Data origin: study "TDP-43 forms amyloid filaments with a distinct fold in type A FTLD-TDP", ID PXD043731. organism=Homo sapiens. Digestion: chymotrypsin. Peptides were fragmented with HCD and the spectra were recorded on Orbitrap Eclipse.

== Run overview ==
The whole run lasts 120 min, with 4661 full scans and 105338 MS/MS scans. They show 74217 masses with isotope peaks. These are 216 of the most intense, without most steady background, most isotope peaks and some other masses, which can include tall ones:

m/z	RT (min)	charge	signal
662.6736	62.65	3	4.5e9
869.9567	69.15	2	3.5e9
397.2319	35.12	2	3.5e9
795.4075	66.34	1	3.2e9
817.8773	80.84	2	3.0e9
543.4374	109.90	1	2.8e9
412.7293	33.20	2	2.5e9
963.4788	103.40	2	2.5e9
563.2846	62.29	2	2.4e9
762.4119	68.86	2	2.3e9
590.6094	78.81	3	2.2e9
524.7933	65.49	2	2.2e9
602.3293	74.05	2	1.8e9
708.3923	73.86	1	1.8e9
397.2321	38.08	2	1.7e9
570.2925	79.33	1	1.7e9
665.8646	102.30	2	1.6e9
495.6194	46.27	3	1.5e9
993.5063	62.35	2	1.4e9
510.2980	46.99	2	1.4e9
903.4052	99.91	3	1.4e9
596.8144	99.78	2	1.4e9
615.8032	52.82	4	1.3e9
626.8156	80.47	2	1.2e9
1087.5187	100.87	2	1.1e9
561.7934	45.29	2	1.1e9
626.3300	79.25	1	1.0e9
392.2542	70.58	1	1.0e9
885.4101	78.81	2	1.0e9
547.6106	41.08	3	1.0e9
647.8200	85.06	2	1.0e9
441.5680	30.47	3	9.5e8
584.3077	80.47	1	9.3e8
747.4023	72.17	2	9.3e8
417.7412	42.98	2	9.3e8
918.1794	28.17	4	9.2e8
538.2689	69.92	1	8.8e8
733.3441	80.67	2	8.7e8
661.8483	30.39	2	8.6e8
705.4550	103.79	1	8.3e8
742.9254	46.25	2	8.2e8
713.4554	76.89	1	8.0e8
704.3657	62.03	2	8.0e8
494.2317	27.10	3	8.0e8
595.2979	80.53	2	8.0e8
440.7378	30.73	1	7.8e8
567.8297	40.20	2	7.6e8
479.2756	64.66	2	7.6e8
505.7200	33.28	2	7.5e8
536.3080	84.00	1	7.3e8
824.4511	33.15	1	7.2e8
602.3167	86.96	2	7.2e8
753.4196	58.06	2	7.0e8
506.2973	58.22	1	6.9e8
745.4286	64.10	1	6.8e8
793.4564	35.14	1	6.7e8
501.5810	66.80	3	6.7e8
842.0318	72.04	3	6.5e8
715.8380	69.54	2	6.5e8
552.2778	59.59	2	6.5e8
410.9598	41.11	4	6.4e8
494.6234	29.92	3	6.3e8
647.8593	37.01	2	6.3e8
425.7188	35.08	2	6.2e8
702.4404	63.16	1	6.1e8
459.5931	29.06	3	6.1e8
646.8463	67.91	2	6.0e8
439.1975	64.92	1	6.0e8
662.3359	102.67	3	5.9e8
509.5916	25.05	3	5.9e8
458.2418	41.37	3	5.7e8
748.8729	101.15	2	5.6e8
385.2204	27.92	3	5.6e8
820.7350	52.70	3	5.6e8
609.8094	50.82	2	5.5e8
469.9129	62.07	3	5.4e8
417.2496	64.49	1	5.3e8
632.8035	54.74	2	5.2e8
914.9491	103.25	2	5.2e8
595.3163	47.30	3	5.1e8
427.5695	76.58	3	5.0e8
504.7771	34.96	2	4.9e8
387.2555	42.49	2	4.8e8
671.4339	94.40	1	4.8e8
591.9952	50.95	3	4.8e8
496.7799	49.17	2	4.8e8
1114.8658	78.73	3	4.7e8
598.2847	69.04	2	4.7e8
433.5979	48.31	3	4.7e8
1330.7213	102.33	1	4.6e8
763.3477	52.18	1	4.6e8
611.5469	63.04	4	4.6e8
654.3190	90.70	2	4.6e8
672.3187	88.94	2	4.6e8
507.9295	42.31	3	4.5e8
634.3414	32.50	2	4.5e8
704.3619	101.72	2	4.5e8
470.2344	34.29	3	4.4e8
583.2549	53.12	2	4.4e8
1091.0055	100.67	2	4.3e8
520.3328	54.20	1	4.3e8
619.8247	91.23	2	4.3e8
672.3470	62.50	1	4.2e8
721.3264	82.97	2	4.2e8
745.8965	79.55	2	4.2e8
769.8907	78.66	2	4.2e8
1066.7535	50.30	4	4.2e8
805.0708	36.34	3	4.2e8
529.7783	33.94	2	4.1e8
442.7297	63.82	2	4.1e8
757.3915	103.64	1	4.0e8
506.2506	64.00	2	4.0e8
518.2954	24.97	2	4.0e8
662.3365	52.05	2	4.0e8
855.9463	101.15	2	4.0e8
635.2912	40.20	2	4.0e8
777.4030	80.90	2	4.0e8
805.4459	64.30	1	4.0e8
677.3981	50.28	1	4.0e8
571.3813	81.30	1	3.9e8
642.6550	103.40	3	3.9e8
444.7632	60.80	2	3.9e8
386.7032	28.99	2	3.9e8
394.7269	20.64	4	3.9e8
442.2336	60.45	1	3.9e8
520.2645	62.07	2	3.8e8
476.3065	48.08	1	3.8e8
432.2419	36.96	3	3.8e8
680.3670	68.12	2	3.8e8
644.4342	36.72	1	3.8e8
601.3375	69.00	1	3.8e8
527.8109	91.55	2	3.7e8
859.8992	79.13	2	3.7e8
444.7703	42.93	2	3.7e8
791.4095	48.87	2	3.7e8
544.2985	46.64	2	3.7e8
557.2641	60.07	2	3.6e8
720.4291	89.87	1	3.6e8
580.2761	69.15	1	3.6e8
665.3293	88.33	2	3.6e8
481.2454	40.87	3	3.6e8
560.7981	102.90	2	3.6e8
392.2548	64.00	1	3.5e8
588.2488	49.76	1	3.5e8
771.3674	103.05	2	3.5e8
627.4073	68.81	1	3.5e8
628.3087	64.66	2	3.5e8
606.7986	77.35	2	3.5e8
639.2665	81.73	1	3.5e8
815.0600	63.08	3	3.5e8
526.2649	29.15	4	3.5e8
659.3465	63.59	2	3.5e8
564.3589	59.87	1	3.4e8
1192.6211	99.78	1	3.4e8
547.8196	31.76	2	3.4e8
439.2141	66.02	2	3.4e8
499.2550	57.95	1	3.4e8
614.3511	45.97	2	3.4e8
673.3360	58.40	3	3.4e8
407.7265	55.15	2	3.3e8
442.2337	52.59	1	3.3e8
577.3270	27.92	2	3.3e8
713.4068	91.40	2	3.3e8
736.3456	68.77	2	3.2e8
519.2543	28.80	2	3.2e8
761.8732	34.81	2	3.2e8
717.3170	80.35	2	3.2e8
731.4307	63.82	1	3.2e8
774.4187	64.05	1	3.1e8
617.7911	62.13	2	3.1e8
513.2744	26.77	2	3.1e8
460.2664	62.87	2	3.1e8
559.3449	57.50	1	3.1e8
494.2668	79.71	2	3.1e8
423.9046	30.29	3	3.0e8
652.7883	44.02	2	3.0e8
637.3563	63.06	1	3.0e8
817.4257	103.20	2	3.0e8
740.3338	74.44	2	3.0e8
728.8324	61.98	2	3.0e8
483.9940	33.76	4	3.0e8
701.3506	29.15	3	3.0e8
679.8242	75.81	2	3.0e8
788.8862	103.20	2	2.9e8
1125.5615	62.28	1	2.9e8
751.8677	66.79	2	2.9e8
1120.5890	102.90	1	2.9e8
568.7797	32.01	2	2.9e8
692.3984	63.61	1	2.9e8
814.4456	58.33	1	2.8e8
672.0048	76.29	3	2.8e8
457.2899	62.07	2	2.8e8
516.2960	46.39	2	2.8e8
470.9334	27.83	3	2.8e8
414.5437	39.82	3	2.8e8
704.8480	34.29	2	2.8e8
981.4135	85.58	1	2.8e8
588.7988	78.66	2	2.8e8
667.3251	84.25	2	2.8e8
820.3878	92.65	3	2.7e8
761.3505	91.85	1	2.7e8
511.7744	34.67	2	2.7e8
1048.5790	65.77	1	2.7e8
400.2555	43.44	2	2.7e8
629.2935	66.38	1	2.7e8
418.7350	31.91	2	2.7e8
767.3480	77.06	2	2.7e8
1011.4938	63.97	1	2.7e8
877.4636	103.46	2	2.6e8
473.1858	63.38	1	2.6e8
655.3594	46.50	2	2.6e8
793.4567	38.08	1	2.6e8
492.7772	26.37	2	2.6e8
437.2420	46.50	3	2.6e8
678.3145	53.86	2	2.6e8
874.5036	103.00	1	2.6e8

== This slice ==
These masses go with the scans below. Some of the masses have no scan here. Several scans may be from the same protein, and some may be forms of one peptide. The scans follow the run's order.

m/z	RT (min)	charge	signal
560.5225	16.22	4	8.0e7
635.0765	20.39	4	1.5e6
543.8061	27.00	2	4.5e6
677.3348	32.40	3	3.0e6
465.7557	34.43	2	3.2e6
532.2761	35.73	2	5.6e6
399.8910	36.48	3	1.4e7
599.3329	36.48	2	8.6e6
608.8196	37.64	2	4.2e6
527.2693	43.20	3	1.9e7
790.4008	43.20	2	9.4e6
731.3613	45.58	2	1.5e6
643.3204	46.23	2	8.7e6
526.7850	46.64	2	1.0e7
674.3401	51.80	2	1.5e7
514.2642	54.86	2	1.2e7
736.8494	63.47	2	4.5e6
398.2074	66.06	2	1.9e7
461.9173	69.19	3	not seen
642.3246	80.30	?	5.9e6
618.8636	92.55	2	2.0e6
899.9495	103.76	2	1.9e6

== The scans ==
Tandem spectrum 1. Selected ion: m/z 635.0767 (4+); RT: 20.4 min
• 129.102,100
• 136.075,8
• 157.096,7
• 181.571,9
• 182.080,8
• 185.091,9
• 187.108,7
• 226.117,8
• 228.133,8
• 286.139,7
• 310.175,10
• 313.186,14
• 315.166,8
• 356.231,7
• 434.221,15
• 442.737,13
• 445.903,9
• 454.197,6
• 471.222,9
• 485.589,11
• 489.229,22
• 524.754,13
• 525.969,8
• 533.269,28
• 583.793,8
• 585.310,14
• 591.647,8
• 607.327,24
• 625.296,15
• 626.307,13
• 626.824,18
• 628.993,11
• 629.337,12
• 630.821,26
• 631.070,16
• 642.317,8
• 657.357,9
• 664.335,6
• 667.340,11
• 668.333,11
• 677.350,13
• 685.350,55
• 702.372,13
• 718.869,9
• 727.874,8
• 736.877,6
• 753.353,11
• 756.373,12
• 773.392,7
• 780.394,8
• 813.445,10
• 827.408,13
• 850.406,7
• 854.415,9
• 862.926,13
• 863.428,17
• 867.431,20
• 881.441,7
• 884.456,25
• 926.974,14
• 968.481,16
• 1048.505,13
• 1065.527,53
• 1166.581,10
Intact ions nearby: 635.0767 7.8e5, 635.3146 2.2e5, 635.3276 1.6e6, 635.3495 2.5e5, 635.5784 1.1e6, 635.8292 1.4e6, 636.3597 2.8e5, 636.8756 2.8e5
Fragment ions: 182.080 -> y1 +Y, 310.175 -> y2 +K, 625.296 -> y5 +SNN, 753.353 -> y6 +Q, 881.441 -> y7 +K, 968.481 -> y8 +S, 1065.527 -> y9 +P, 533.269 -> y9^2, 1166.581 -> y10 +T, 583.793 -> y10^2, 827.408 -> y15^2, 862.926 -> y16^2 +A, 926.974 -> y17^2 +K, 315.166 -> b3 +KAD, 489.229 -> b5 +SS, 685.350 -> b7 +PV, 813.445 -> b8 +K, 585.310 -> b12^2, 736.877 -> b15^2 +TTT, 667.340 -> b20^3, 863.428 -> y7-H2O, 1048.505 -> y9-NH3, 524.754 -> y9-NH3^2, 854.415 -> y16-NH3^2, 471.222 -> b5-H2O, 668.333 -> b7-NH3, 626.824 -> b13-H2O^2, 677.350 -> b14-H2O^2, 727.874 -> b15-H2O^2, 884.456 -> b18-NH3^2, 657.357 -> a7, 630.821 -> parent-NH3^4, 129.102 -> internal GV-CO, 157.096 -> internal GV, 185.091 -> internal SP, 228.133 -> internal AGV, 286.139 -> internal GVE, 313.186 -> internal PSK, 356.231 -> internal VKAG, 642.317 -> internal PSKQSN, 136.075 -> imm. Y, 631.070 -> parent-NH3^4 iso1
Call: KADSSPVKAGVETTTPSKQSNNKY
Confidence in the match: 0.99
Source protein: Immunoglobulin lambda constant 2 (IGLC2, P0DOY2) (or a close relative)

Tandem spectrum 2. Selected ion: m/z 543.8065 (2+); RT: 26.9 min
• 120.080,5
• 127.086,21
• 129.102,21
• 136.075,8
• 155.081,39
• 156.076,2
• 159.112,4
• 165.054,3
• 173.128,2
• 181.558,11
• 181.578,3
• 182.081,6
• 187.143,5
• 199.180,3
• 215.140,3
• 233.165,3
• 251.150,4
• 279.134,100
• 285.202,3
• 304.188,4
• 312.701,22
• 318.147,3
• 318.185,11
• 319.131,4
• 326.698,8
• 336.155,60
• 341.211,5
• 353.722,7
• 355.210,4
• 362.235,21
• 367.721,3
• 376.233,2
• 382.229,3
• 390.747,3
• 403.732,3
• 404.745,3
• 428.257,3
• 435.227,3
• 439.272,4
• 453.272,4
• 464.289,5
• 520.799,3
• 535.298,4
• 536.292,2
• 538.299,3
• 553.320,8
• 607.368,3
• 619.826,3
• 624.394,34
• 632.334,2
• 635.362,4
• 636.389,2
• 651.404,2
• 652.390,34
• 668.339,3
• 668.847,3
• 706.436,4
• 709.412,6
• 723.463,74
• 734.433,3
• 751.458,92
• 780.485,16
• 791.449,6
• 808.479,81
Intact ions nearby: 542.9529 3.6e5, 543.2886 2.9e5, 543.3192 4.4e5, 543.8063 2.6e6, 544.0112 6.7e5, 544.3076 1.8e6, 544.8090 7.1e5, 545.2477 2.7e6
Fragment ions: 182.081 -> y1 +Y, 279.134 -> y2 +P, 336.155 -> y3 +G, 435.227 -> y4 +V, 285.202 -> b2 +RK, 553.320 -> b5 +GPN, 652.390 -> b6 +V, 326.698 -> b6^2, 751.458 -> b7 +V, 376.233 -> b7^2, 808.479 -> b8 +G, 404.745 -> b8^2, 453.272 -> b9^2 +P, 318.147 -> y3-H2O, 536.292 -> b5-NH3, 635.362 -> b6-NH3, 318.185 -> b6-NH3^2, 734.433 -> b7-NH3, 367.721 -> b7-NH3^2, 791.449 -> b8-NH3, 624.394 -> a6, 723.463 -> a7, 780.485 -> a8, 535.298 -> parent-NH3^2, 127.086 -> internal GP-CO, 155.081 -> internal GP, 136.075 -> imm. Y
Call: RKGPNVVGPY
Confidence in the match: 0.99
Source protein: NADH-ubiquinone oxidoreductase chain 1 (MT-ND1, P03886)

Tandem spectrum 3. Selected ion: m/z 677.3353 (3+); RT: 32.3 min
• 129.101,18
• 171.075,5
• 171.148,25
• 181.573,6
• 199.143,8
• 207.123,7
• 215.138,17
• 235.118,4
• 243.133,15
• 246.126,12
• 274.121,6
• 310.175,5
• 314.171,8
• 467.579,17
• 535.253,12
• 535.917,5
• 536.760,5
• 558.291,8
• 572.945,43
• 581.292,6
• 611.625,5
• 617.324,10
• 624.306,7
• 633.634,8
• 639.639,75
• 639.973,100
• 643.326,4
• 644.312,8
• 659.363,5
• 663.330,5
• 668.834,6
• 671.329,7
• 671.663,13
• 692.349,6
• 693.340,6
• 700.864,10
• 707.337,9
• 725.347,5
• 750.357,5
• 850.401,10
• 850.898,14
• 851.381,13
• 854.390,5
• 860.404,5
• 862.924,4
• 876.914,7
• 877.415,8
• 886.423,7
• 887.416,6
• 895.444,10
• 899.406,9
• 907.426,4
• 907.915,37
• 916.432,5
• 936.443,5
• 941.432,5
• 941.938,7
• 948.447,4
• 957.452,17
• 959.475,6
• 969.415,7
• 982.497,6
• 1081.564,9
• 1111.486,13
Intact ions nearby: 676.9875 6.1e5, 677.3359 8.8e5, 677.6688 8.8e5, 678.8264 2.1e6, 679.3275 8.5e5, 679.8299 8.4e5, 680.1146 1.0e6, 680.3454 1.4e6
Fragment ions: 617.324 -> y5, 860.404 -> y7 +NE, 959.475 -> y8 +V, 558.291 -> y9^2 +R, 700.864 -> y11^2 +RE, 572.945 -> y14^3 +SND, 916.432 -> y15^2 +D, 644.312 -> y16^3 +V, 199.143 -> b2 +VV, 314.171 -> b3 +D, 707.337 -> b12^2, 243.133 -> y2-H2O, 692.349 -> y11-NH3^2, 850.401 -> y14-NH3^2, 907.426 -> y15-H2O^2, 907.915 -> y15-NH3^2, 957.452 -> y16-NH3^2, 876.914 -> b15-NH3^2, 941.432 -> b16-NH3^2, 171.148 -> a2, 671.329 -> parent-H2O^3, 671.663 -> parent-NH3^3, 850.898 -> y14-NH3^2 iso1, 877.415 -> b15-NH3^2 iso1, 941.938 -> b16-NH3^2 iso1
Call: VVDSNDRERVNEAREEL
Confidence in the match: 0.90
Source protein: ADP-ribosylation factor 1 (ARF1, P84077) (or a close relative)

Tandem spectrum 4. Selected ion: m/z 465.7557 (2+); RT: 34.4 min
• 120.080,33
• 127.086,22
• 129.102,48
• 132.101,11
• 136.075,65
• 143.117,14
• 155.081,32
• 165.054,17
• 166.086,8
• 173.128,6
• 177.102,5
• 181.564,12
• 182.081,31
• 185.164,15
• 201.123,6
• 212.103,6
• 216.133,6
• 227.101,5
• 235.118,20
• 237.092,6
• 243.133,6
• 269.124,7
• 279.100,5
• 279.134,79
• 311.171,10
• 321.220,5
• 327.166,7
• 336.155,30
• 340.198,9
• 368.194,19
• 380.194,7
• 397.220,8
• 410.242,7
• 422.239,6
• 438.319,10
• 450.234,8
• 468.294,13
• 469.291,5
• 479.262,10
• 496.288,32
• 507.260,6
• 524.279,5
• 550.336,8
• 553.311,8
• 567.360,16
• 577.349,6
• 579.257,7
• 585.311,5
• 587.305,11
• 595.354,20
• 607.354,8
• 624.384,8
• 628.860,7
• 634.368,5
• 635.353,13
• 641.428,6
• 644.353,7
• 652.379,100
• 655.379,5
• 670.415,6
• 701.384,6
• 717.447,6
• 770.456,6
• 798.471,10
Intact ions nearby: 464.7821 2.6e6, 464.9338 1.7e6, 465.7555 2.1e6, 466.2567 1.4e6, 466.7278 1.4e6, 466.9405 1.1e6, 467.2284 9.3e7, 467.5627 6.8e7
Compared with scan 2, the neutral mass is about 156.10 Da lighter. Recurring here: scan 2's y1, y2 and y3. Moved by the same mass: scan 2's b5 to 397.220 (b4 here), b6 to 496.288 (b5 here), b7 to 595.354 (b6 here), b8 to 652.379 (b7 here).
Fragment ions: 182.081 -> y1 +Y, 279.134 -> y2 +P, 336.155 -> y3 +G, 397.220 -> b4, 496.288 -> b5 +V, 595.354 -> b6 +V, 652.379 -> b7 +G, 380.194 -> b4-NH3, 479.262 -> b5-NH3, 577.349 -> b6-H2O, 634.368 -> b7-H2O, 635.353 -> b7-NH3, 468.294 -> a5, 567.360 -> a6, 624.384 -> a7, 127.086 -> internal GP-CO, 155.081 -> internal GP, 212.103 -> internal PN, 269.124 -> internal GPN, 311.171 -> internal PNV, 368.194 -> internal GPNV, 410.242 -> internal PNVV, 136.075 -> imm. Y
Call: KGPNVVGPY
Confidence in the match: 0.99
Source protein: NADH-ubiquinone oxidoreductase chain 1 (MT-ND1, P03886)

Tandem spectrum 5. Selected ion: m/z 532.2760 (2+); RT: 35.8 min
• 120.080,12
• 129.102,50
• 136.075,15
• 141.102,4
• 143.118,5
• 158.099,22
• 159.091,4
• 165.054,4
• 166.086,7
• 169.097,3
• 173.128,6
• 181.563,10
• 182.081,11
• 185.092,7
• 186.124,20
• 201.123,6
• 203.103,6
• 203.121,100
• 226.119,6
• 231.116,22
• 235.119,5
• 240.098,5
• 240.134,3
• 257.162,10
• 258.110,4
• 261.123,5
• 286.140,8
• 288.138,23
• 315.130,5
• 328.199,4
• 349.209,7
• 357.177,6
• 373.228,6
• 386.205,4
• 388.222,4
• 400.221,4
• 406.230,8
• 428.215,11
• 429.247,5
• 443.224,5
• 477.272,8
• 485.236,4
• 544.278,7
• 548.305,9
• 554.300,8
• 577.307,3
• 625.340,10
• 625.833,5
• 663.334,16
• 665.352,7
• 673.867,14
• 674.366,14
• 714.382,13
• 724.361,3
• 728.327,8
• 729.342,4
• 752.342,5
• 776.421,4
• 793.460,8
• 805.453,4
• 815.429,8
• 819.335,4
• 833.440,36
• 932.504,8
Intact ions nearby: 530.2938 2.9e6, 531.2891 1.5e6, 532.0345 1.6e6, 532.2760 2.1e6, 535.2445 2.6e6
Fragment ions: 349.209 -> y3 +KTT, 406.230 -> y4 +G, 477.272 -> y5 +A, 548.305 -> y6 +A, 663.334 -> y7 +D, 776.421 -> y8 +L, 833.440 -> y9 +G, 932.504 -> y10 +V, 231.116 -> b2 +MV, 288.138 -> b3 +G, 203.103 -> y2-H2O, 388.222 -> y4-H2O, 815.429 -> y9-H2O, 203.121 -> a2, 257.162 -> internal AGK, 258.110 -> internal DAA, 286.140 -> internal GLD, 315.130 -> internal DAAG, 328.199 -> internal AAGK, 357.177 -> internal GLDA
Call: MVGLDAAGKTT
Confidence in the match: 0.99
Source protein: ADP-ribosylation factor 1 (ARF1, P84077) (or a close relative)

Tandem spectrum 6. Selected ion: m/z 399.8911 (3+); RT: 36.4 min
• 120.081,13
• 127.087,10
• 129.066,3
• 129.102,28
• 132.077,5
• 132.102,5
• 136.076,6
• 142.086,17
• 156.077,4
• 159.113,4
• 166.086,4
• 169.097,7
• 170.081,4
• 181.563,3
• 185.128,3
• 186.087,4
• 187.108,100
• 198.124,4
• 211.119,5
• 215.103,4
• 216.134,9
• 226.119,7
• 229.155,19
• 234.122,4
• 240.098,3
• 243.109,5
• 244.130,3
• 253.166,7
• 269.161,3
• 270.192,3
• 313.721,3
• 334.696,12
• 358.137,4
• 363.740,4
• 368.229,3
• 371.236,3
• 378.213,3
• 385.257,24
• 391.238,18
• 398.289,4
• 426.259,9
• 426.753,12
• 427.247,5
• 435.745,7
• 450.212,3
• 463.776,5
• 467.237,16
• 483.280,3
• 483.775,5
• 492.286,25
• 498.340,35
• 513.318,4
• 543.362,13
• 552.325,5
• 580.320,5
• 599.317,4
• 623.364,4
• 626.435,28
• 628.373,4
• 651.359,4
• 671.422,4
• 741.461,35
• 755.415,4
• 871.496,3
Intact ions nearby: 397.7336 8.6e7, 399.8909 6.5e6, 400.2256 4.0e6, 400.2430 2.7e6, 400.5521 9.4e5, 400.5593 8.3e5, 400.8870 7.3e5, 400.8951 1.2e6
Fragment ions: 132.102 -> y1 +L, 229.155 -> y2 +P, 385.257 -> y3 +R, 498.340 -> y4 +I, 626.435 -> y5 +K, 313.721 -> y5^2, 741.461 -> y6 +D, 371.236 -> y6^2, 463.776 -> y8^2 +GQ, 492.286 -> y9^2 +G, 215.103 -> b2 +DV, 368.229 -> y3-NH3, 426.259 -> y7-H2O^2, 426.753 -> y7-NH3^2, 483.280 -> y9-H2O^2, 483.775 -> y9-NH3^2, 187.108 -> a2, 244.130 -> a3, 186.087 -> internal GQ, 243.109 -> internal GGQ, 270.192 -> internal IR, 358.137 -> internal GGQD, 398.289 -> internal KIR, 513.318 -> internal DKIR
Call: DVGGQDKIRPL
Confidence in the match: 0.99
Source protein: ADP-ribosylation factor 1 (ARF1, P84077) (or a close relative)

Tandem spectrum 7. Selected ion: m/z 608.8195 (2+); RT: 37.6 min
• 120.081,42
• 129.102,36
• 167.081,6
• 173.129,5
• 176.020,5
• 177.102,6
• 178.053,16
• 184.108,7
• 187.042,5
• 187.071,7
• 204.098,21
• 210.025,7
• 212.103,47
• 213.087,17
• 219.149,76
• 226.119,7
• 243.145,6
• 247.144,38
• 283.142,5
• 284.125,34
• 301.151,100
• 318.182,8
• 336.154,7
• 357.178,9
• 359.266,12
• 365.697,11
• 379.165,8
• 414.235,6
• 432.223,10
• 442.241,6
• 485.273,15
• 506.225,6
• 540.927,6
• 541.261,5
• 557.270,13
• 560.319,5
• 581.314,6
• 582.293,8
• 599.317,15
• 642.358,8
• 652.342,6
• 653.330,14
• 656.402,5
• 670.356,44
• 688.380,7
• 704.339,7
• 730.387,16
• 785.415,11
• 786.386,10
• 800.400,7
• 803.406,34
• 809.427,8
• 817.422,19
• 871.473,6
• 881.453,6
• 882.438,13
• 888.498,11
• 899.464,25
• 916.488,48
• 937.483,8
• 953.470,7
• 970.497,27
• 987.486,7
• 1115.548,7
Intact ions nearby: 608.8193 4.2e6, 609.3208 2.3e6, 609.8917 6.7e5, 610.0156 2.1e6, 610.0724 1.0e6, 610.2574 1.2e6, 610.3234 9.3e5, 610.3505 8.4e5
Fragment ions: 204.098 -> y2 +NA, 301.151 -> y3 +P, 414.235 -> y4 +L, 785.415 -> y7 +KQD, 899.464 -> y8 +N, 970.497 -> y9 +A, 247.144 -> b2 +VF, 318.182 -> b3 +A, 432.223 -> b4 +N, 560.319 -> b5 +K, 688.380 -> b6 +Q, 803.406 -> b7 +D, 916.488 -> b8 +L, 187.071 -> y2-NH3, 283.142 -> y3-H2O, 284.125 -> y3-NH3, 881.453 -> y8-H2O, 882.438 -> y8-NH3, 953.470 -> y9-NH3, 786.386 -> b7-NH3, 219.149 -> a2, 888.498 -> a8, 184.108 -> internal PN-CO, 212.103 -> internal PN, 243.145 -> internal NK, 357.178 -> internal QDL, 442.241 -> internal ANKQ, 485.273 -> internal KQDL, 120.081 -> imm. F
Call: VFANKQDLPNA
Confidence in the match: 0.99
Source protein: ADP-ribosylation factor 1 (ARF1, P84077) (or a close relative)

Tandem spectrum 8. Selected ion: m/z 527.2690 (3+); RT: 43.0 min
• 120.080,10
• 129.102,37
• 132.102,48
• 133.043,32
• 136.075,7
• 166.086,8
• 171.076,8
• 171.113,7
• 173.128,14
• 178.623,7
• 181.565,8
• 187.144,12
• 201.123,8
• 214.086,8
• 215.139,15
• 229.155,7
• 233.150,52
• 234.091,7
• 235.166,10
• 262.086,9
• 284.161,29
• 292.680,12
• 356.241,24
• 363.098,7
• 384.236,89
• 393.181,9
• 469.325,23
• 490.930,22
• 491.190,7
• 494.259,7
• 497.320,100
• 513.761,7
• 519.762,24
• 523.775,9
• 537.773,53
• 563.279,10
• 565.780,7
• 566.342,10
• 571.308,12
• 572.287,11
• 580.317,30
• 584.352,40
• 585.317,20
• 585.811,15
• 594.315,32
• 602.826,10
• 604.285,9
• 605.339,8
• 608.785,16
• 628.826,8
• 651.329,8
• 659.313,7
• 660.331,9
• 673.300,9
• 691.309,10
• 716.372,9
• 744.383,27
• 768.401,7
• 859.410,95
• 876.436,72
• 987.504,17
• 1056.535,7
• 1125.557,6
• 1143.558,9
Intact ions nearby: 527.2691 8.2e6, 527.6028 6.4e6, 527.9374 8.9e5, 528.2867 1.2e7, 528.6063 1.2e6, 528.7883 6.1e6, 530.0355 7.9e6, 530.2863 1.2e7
Fragment ions: 132.102 -> y1 +L, 233.150 -> y2 +T, 393.181 -> y3 +C[Carbamidomethyl], 384.236 -> b3 +RQV, 497.320 -> b4 +I, 584.352 -> b5 +S, 292.680 -> b5^2, 744.383 -> b6 +C[Carbamidomethyl], 859.410 -> b7 +D, 987.504 -> b8 +K, 494.259 -> b8^2, 537.773 -> b9^2 +S, 594.315 -> b10^2 +I, 215.139 -> y2-H2O, 566.342 -> b5-H2O, 1056.535 -> b9-H2O, 356.241 -> a3, 469.325 -> a4, 173.128 -> internal IS-CO, 201.123 -> internal IS, 234.091 -> internal C[Carbamidomethyl]T-CO, 262.086 -> internal C[Carbamidomethyl]T, 363.098 -> internal SC[Carbamidomethyl]D, 491.190 -> internal SC[Carbamidomethyl]DK, 133.043 -> imm. C(cam)
Call: RQVISC[Carbamidomethyl]DKSIC[Carbamidomethyl]TL
Confidence in the match: 0.99
Source protein: GTP-binding protein Di-Ras2 (DIRAS2, Q96HU8)

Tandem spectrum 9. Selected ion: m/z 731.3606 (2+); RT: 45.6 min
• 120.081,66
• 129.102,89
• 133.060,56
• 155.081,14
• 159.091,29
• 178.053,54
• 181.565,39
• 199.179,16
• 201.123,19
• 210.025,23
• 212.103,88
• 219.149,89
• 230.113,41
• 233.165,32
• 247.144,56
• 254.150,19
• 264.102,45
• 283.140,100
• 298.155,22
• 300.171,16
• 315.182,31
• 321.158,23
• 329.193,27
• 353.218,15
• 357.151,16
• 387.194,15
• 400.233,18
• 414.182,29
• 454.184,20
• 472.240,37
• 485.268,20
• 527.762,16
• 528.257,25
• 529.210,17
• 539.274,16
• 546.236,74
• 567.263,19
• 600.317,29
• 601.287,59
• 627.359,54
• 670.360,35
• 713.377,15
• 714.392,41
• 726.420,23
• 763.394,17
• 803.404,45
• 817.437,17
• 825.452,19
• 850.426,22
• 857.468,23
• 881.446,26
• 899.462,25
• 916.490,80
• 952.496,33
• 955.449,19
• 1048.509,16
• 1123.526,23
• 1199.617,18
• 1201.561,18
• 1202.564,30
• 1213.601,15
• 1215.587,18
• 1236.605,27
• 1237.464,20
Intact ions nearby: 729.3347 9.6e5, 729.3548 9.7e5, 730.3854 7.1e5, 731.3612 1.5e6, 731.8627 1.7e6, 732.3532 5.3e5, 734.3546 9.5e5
Relative to scan 7, this peptide measures about 245.08 Da heavier. Recurring here: scan 7's b2, b7 and b8. Moved by the same mass: scan 7's y3 to 546.236 (y5 here), y9 to 1215.587 (y11 here).
Fragment ions: 133.060 -> y1 +N, 264.102 -> y2 +M, 546.236 -> y5 +PNA, 1215.587 -> y11, 247.144 -> b2 +VF, 803.404 -> b7, 916.490 -> b8 +L, 529.210 -> y5-NH3, 300.171 -> b3-H2O, 670.360 -> b6-H2O, 899.462 -> b8-NH3, 219.149 -> a2, 283.140 -> internal PNA, 414.182 -> internal PNAM, 120.081 -> imm. F
Call: VFANKQDLPNAMN
Confidence in the match: 0.90
Source protein: ADP-ribosylation factor 1 (ARF1, P84077) (or a close relative)

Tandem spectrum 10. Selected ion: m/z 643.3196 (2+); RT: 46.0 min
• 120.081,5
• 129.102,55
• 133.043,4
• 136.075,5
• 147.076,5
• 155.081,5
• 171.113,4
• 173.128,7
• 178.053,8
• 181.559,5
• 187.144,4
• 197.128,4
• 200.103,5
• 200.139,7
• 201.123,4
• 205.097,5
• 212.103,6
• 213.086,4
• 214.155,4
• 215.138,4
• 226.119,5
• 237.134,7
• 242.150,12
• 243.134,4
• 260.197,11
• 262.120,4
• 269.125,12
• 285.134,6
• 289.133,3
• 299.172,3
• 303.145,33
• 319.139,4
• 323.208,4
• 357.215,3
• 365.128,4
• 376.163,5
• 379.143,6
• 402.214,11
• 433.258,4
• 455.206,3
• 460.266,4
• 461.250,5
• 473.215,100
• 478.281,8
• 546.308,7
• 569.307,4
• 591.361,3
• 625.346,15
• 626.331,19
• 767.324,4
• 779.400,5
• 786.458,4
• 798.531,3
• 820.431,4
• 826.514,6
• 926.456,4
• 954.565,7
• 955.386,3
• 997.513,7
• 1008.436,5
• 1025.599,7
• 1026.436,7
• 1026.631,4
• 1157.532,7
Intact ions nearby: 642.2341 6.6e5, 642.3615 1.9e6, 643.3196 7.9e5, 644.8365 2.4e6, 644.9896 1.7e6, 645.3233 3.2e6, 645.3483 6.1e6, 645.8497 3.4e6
Fragment ions: 260.197 -> y2 +KL, 779.400 -> y7, 926.456 -> y8 +F, 997.513 -> y9 +A, 1157.532 -> y10 +C[Carbamidomethyl], 289.133 -> b2 +KC[Carbamidomethyl], 767.324 -> b6, 955.386 -> b8 +TS, 1026.436 -> b9 +A, 1008.436 -> b9-H2O, 120.081 -> imm. F, 133.043 -> imm. C(cam)
Call: KC[Carbamidomethyl]AFMETSAKL
Confidence in the match: 0.90
Source protein: GTP-binding protein Di-Ras2 (DIRAS2, Q96HU8)

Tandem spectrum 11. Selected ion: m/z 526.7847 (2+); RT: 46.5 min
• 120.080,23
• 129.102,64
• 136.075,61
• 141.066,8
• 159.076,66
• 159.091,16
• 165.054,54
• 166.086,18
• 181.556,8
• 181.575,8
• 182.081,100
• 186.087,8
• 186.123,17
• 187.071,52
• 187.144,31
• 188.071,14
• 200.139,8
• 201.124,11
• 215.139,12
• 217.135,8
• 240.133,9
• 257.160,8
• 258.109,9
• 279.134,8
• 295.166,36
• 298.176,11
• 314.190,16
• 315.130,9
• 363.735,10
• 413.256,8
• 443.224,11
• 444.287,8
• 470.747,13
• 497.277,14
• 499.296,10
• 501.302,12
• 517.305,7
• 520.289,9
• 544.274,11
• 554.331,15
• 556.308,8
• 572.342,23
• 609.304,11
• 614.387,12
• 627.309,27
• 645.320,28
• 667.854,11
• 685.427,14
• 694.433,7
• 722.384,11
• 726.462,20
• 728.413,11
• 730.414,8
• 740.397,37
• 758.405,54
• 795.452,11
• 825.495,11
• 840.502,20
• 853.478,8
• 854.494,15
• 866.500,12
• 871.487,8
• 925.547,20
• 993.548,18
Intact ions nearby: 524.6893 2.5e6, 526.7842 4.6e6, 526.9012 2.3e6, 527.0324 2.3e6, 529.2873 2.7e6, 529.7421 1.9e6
Fragment ions: 182.081 -> y1 +Y, 295.166 -> y2 +L, 866.500 -> y8, 187.071 -> b2 +DA, 258.109 -> b3 +A, 315.130 -> b4 +G, 443.224 -> b5 +K, 544.274 -> b6 +T, 645.320 -> b7 +T, 758.405 -> b8 +I, 871.487 -> b9 +L, 627.309 -> b7-H2O, 740.397 -> b8-H2O, 853.478 -> b9-H2O, 159.076 -> a2, 730.414 -> a8, 186.123 -> internal GK, 187.144 -> internal TI-CO, 215.139 -> internal TI, 257.160 -> internal AGK, 136.075 -> imm. Y
Call: DAAGKTTILY
Confidence in the match: 0.99
Source protein: ADP-ribosylation factor 1 (ARF1, P84077) (or a close relative)

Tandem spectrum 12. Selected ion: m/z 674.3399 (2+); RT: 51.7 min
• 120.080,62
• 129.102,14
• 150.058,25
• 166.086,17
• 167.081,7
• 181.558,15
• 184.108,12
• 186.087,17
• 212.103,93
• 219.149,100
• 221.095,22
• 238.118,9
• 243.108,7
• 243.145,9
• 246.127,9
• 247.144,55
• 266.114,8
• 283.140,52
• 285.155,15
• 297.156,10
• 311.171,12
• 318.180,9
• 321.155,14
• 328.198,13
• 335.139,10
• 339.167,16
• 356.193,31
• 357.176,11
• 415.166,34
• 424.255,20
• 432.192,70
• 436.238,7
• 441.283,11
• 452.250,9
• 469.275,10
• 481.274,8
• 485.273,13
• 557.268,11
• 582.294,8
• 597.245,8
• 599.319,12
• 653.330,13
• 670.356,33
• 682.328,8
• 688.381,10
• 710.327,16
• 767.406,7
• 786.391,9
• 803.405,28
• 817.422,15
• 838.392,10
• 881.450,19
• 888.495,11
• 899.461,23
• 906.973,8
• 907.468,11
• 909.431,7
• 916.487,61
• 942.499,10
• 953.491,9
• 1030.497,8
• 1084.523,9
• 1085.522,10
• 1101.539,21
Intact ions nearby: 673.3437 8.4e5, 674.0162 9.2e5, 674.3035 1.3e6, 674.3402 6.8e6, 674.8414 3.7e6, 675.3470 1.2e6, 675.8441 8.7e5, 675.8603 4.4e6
Against scan 9, this peptide measures about 114.04 Da lighter. Recurring here: that scan's b2, b7 and b8. Shifted by that mass: that scan's y2 to 150.058 (y1 here), y5 to 432.192 (y4 here), y11 to 1101.539 (y10 here).
Fragment ions: 150.058 -> y1 +M, 221.095 -> y2 +A, 335.139 -> y3 +N, 432.192 -> y4 +P, 1030.497 -> y9, 1101.539 -> y10 +A, 247.144 -> b2 +VF, 318.180 -> b3 +A, 688.381 -> b6 +NKQ, 803.405 -> b7 +D, 916.487 -> b8 +L, 415.166 -> y4-NH3, 899.461 -> b8-NH3, 219.149 -> a2, 888.495 -> a8, 184.108 -> internal PN-CO, 186.087 -> internal AN, 212.103 -> internal PN, 243.145 -> internal NK, 283.140 -> internal PNA, 357.176 -> internal QDL, 485.273 -> internal KQDL, 120.080 -> imm. F
Call: VFANKQDLPNAM
Confidence in the match: 0.99
Source protein: ADP-ribosylation factor 1 (ARF1, P84077) (or a close relative)

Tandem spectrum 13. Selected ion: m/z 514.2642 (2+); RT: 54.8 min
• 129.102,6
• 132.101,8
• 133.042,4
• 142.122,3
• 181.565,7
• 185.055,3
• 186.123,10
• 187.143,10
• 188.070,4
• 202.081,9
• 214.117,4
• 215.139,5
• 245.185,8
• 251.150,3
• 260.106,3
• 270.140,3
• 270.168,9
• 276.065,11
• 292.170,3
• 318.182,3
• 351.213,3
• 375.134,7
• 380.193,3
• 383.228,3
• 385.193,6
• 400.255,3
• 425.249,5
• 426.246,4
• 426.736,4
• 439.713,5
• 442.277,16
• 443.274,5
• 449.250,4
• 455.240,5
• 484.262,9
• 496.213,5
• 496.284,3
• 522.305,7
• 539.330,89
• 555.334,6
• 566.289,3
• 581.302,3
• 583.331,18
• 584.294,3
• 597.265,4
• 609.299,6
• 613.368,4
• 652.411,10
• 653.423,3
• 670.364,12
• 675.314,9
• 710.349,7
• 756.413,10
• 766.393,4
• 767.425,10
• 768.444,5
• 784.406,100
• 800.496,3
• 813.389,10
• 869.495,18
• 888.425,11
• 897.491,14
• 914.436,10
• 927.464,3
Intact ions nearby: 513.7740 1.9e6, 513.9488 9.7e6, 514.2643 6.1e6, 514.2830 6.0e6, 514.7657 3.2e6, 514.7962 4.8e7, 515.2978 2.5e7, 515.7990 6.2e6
Fragment ions: 318.182 -> y2 +LW, 455.240 -> y3 +H, 813.389 -> y6 +TQE, 914.436 -> y7 +T, 215.139 -> b2 +IT, 710.349 -> b6, 187.143 -> a2
Call: ITTQEHLW
Confidence in the match: 0.80
Source protein: NADH-ubiquinone oxidoreductase chain 1 (MT-ND1, P03886), if the peptide is right

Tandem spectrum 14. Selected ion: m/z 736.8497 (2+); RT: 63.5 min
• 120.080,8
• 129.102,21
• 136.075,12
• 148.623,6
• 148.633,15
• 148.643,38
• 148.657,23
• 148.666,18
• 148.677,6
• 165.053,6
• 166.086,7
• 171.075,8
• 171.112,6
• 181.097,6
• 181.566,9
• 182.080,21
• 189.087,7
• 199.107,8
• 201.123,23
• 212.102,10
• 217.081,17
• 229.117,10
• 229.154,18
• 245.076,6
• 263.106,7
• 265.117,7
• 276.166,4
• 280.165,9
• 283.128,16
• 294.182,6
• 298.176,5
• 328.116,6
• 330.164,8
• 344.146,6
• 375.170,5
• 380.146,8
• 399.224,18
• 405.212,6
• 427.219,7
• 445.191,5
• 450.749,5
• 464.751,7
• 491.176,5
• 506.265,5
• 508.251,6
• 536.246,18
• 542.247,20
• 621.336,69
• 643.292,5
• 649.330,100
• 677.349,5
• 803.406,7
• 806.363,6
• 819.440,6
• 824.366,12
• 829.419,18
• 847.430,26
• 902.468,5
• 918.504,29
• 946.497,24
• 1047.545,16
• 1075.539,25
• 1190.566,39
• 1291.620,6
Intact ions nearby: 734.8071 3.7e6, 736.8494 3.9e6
Fragment ions: 182.080 -> y1 +Y, 283.128 -> y2 +T, 824.366 -> y7, 536.246 -> b4, 649.330 -> b5 +I, 847.430 -> b7 +PT, 946.497 -> b8 +V, 1075.539 -> b9 +E, 1190.566 -> b10 +D, 1291.620 -> b11 +T, 265.117 -> y2-H2O, 380.146 -> y3-H2O, 806.363 -> y7-H2O, 829.419 -> b7-H2O, 464.751 -> b8-H2O^2, 508.251 -> a4, 621.336 -> a5, 819.440 -> a7, 918.504 -> a8, 1047.545 -> a9, 280.165 -> internal PTV-H2O, 298.176 -> internal PTV, 330.164 -> internal TVE, 344.146 -> internal VED, 427.219 -> internal PTVE, 445.191 -> internal TVED, 542.247 -> internal PTVED, 643.292 -> internal PTVEDT, 136.075 -> imm. Y
Call: RESYIPTVEDTY
Confidence in the match: 0.99
Source protein: GTP-binding protein Di-Ras2 (DIRAS2, Q96HU8)

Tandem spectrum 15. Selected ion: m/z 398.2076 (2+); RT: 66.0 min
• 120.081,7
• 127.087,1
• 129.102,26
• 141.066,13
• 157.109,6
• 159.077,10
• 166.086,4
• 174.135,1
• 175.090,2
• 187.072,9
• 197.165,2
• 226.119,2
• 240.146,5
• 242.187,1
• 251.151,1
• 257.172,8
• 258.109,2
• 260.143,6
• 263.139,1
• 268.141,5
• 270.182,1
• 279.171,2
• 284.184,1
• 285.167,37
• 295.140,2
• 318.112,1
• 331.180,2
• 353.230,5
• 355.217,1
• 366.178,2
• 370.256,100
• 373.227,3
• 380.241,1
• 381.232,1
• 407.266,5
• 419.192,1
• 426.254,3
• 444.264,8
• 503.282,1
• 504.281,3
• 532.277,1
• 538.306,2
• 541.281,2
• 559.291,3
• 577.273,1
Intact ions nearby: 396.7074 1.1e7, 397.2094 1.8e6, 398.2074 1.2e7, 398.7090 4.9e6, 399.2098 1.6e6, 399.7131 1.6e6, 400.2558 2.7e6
Fragment ions: 166.086 -> y1 +F, 279.171 -> y2 +L, 407.266 -> y3 +K, 538.306 -> y4 +M, 187.072 -> b2 +AD, 258.109 -> b3 +A, 159.077 -> a2, 120.081 -> imm. F
Call: ADAMKLF
Confidence in the match: 0.90
Source protein: NADH-ubiquinone oxidoreductase chain 1 (MT-ND1, P03886)

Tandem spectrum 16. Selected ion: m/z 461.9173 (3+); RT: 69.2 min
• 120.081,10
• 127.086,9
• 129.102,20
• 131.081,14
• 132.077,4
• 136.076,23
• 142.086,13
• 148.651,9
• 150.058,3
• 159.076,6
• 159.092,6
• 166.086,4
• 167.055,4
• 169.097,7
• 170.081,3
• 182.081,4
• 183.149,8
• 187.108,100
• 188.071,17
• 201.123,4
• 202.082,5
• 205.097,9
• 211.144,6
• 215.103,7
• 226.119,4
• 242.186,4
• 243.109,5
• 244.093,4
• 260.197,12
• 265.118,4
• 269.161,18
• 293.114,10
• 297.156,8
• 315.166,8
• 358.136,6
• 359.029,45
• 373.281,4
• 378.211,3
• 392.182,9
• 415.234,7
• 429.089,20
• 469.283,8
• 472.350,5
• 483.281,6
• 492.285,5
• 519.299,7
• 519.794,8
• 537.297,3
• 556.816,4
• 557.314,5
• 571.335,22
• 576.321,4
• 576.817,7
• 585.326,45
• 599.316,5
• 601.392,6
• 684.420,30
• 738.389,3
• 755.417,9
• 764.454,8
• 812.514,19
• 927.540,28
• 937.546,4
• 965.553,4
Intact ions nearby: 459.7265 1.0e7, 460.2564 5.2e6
Against scan 6, this peptide measures about 186.08 Da heavier. The peaks in common include that scan's b2. Moved by the same mass: that scan's y2 to 415.234 (y3 here), y3 to 571.335 (y4 here), y4 to 684.420 (y5 here), y5 to 812.514 (y6 here), y6 to 927.540 (y7 here).
Fragment ions: 205.097 -> y1 +W, 415.234 -> y3 +PL, 571.335 -> y4 +R, 684.420 -> y5 +I, 812.514 -> y6 +K, 927.540 -> y7 +D, 556.816 -> y9^2 +GQ, 585.326 -> y10^2 +G, 215.103 -> b2 +DV, 519.299 -> y8-H2O^2, 519.794 -> y8-NH3^2, 576.321 -> y10-H2O^2, 576.817 -> y10-NH3^2, 187.108 -> a2, 183.149 -> internal PL-CO, 211.144 -> internal PL, 242.186 -> internal KI, 243.109 -> internal GGQ, 244.093 -> internal QD, 358.136 -> internal GGQD, 159.092 -> imm. W, 557.314 -> y9^2 iso1
Call: DVGGQDKIRPLW
Confidence in the match: 0.99
Source protein: ADP-ribosylation factor 1 (ARF1, P84077) (or a close relative)

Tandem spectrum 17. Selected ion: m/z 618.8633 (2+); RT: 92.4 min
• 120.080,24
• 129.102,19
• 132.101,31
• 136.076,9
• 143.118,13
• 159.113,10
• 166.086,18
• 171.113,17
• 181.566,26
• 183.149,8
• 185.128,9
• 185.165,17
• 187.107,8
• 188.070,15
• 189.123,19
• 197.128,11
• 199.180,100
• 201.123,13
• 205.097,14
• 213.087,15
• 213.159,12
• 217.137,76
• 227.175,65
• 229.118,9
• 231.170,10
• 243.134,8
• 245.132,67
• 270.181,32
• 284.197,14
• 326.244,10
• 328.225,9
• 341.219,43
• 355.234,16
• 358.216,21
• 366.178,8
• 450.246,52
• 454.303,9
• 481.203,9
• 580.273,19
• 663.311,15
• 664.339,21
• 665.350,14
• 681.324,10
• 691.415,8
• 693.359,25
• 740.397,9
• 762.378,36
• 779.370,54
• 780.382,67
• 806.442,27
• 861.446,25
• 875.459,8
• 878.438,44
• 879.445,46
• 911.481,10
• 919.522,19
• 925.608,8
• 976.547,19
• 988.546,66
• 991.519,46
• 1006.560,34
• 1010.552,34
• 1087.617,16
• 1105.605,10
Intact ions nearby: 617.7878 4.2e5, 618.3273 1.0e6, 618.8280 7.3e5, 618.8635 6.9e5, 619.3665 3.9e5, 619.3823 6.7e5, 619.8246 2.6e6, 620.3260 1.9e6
Fragment ions: 132.101 -> y1 +L, 231.170 -> y2 +V, 911.481 -> y8, 1010.552 -> y9 +V, 227.175 -> b2 +II, 326.244 -> b3 +V, 691.415 -> b6 +VEH, 806.442 -> b7 +D, 919.522 -> b8 +L, 1006.560 -> b9 +S, 213.159 -> y2-H2O, 988.546 -> b9-H2O, 1087.617 -> b10-H2O, 199.180 -> a2, 366.178 -> internal VEH, 481.203 -> internal VEHD
Call: IIVVEHDLSVL
Confidence in the match: 0.99
Source protein: ATP-binding cassette sub-family E member 1 (ABCE1, P61221)

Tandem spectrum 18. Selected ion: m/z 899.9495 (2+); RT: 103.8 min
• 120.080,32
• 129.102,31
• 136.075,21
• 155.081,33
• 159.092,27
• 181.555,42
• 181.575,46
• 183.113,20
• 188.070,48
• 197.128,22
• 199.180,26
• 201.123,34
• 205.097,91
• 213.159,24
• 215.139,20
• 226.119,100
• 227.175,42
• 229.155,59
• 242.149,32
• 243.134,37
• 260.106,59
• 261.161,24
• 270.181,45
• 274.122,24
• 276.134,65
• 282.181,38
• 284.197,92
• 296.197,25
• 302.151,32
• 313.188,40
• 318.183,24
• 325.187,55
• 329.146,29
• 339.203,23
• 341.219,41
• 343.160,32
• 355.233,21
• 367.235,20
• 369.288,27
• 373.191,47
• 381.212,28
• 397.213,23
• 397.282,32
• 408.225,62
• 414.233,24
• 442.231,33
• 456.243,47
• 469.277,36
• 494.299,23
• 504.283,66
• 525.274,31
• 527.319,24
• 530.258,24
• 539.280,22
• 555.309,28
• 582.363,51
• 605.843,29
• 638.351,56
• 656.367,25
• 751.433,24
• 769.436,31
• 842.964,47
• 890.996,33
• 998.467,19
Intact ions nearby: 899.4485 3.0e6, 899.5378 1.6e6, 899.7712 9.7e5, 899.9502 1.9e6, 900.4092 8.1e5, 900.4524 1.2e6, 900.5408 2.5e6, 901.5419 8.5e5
Fragment ions: 205.097 -> y1 +W, 276.134 -> y2 +A, 260.106 -> b2 +VC[Carbamidomethyl], 373.191 -> b3 +L, 998.467 -> b8, 120.080 -> imm. F, 136.075 -> imm. Y, 159.092 -> imm. W
Call: VC[Carbamidomethyl]LISDFYPGAVTVAW via the M+1 peak
Confidence in the match: 0.90
Source protein: Immunoglobulin lambda constant 2 (IGLC2, P0DOY2) (or a close relative)

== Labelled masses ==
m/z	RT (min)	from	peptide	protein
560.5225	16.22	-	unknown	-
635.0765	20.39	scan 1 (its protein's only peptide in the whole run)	KADSSPVKAGVETTTPSKQSNNKY	IGLC2 (or a close relative) (rests on one peptide)
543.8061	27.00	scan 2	RKGPNVVGPY	MT-ND1
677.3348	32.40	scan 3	VVDSNDRERVNEAREEL	ARF1 (or a close relative)
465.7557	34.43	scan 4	KGPNVVGPY	MT-ND1
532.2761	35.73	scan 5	MVGLDAAGKTT	ARF1 (or a close relative)
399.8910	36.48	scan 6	DVGGQDKIRPL	ARF1 (or a close relative)
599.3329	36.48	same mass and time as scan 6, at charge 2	DVGGQDKIRPL	ARF1 (or a close relative)
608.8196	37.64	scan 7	VFANKQDLPNA	ARF1 (or a close relative)
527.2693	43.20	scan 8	RQVISC[Carbamidomethyl]DKSIC[Carbamidomethyl]TL	DIRAS2
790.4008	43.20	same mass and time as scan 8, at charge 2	RQVISC[Carbamidomethyl]DKSIC[Carbamidomethyl]TL	DIRAS2
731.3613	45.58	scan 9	VFANKQDLPNAMN	ARF1 (or a close relative)
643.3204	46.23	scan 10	KC[Carbamidomethyl]AFMETSAKL	DIRAS2
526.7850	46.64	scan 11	DAAGKTTILY	ARF1 (or a close relative)
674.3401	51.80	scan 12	VFANKQDLPNAM	ARF1 (or a close relative)
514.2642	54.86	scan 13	ITTQEHLW (uncertain)	MT-ND1, if the peptide is right
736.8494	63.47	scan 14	RESYIPTVEDTY	DIRAS2
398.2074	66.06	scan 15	ADAMKLF	MT-ND1
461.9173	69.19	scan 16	DVGGQDKIRPLW	ARF1 (or a close relative)
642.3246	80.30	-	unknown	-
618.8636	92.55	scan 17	IIVVEHDLSVL	ABCE1
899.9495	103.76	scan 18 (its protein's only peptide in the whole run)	VC[Carbamidomethyl]LISDFYPGAVTVAW via the M+1 peak	IGLC2 (or a close relative) (rests on one peptide)

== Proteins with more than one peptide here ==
- Scans 1 and 18: 2 peptides of Immunoglobulin lambda constant 2 (IGLC2, P0DOY2). These scans cover residues 27-66 of its 106 residues. Each could also come from a close relative.
- Scans 2, 4 and 15: 3 peptides of NADH-ubiquinone oxidoreductase chain 1 (MT-ND1, P03886). These scans cover residues 34-43 and 50-56 of its 318 residues. Scan 13 may belong here too.
- Scans 3, 5, 6, 7, 9, 11, 12 and 16: 8 peptides of ADP-ribosylation factor 1 (ARF1, P84077). These scans cover residues 22-35, 67-78, 91-107 and 123-135 of its 181 residues. Each could also come from a close relative.
- Scans 8, 10 and 14: 3 peptides of GTP-binding protein Di-Ras2 (DIRAS2, Q96HU8). These scans cover residues 33-57 and 144-154 of its 199 residues.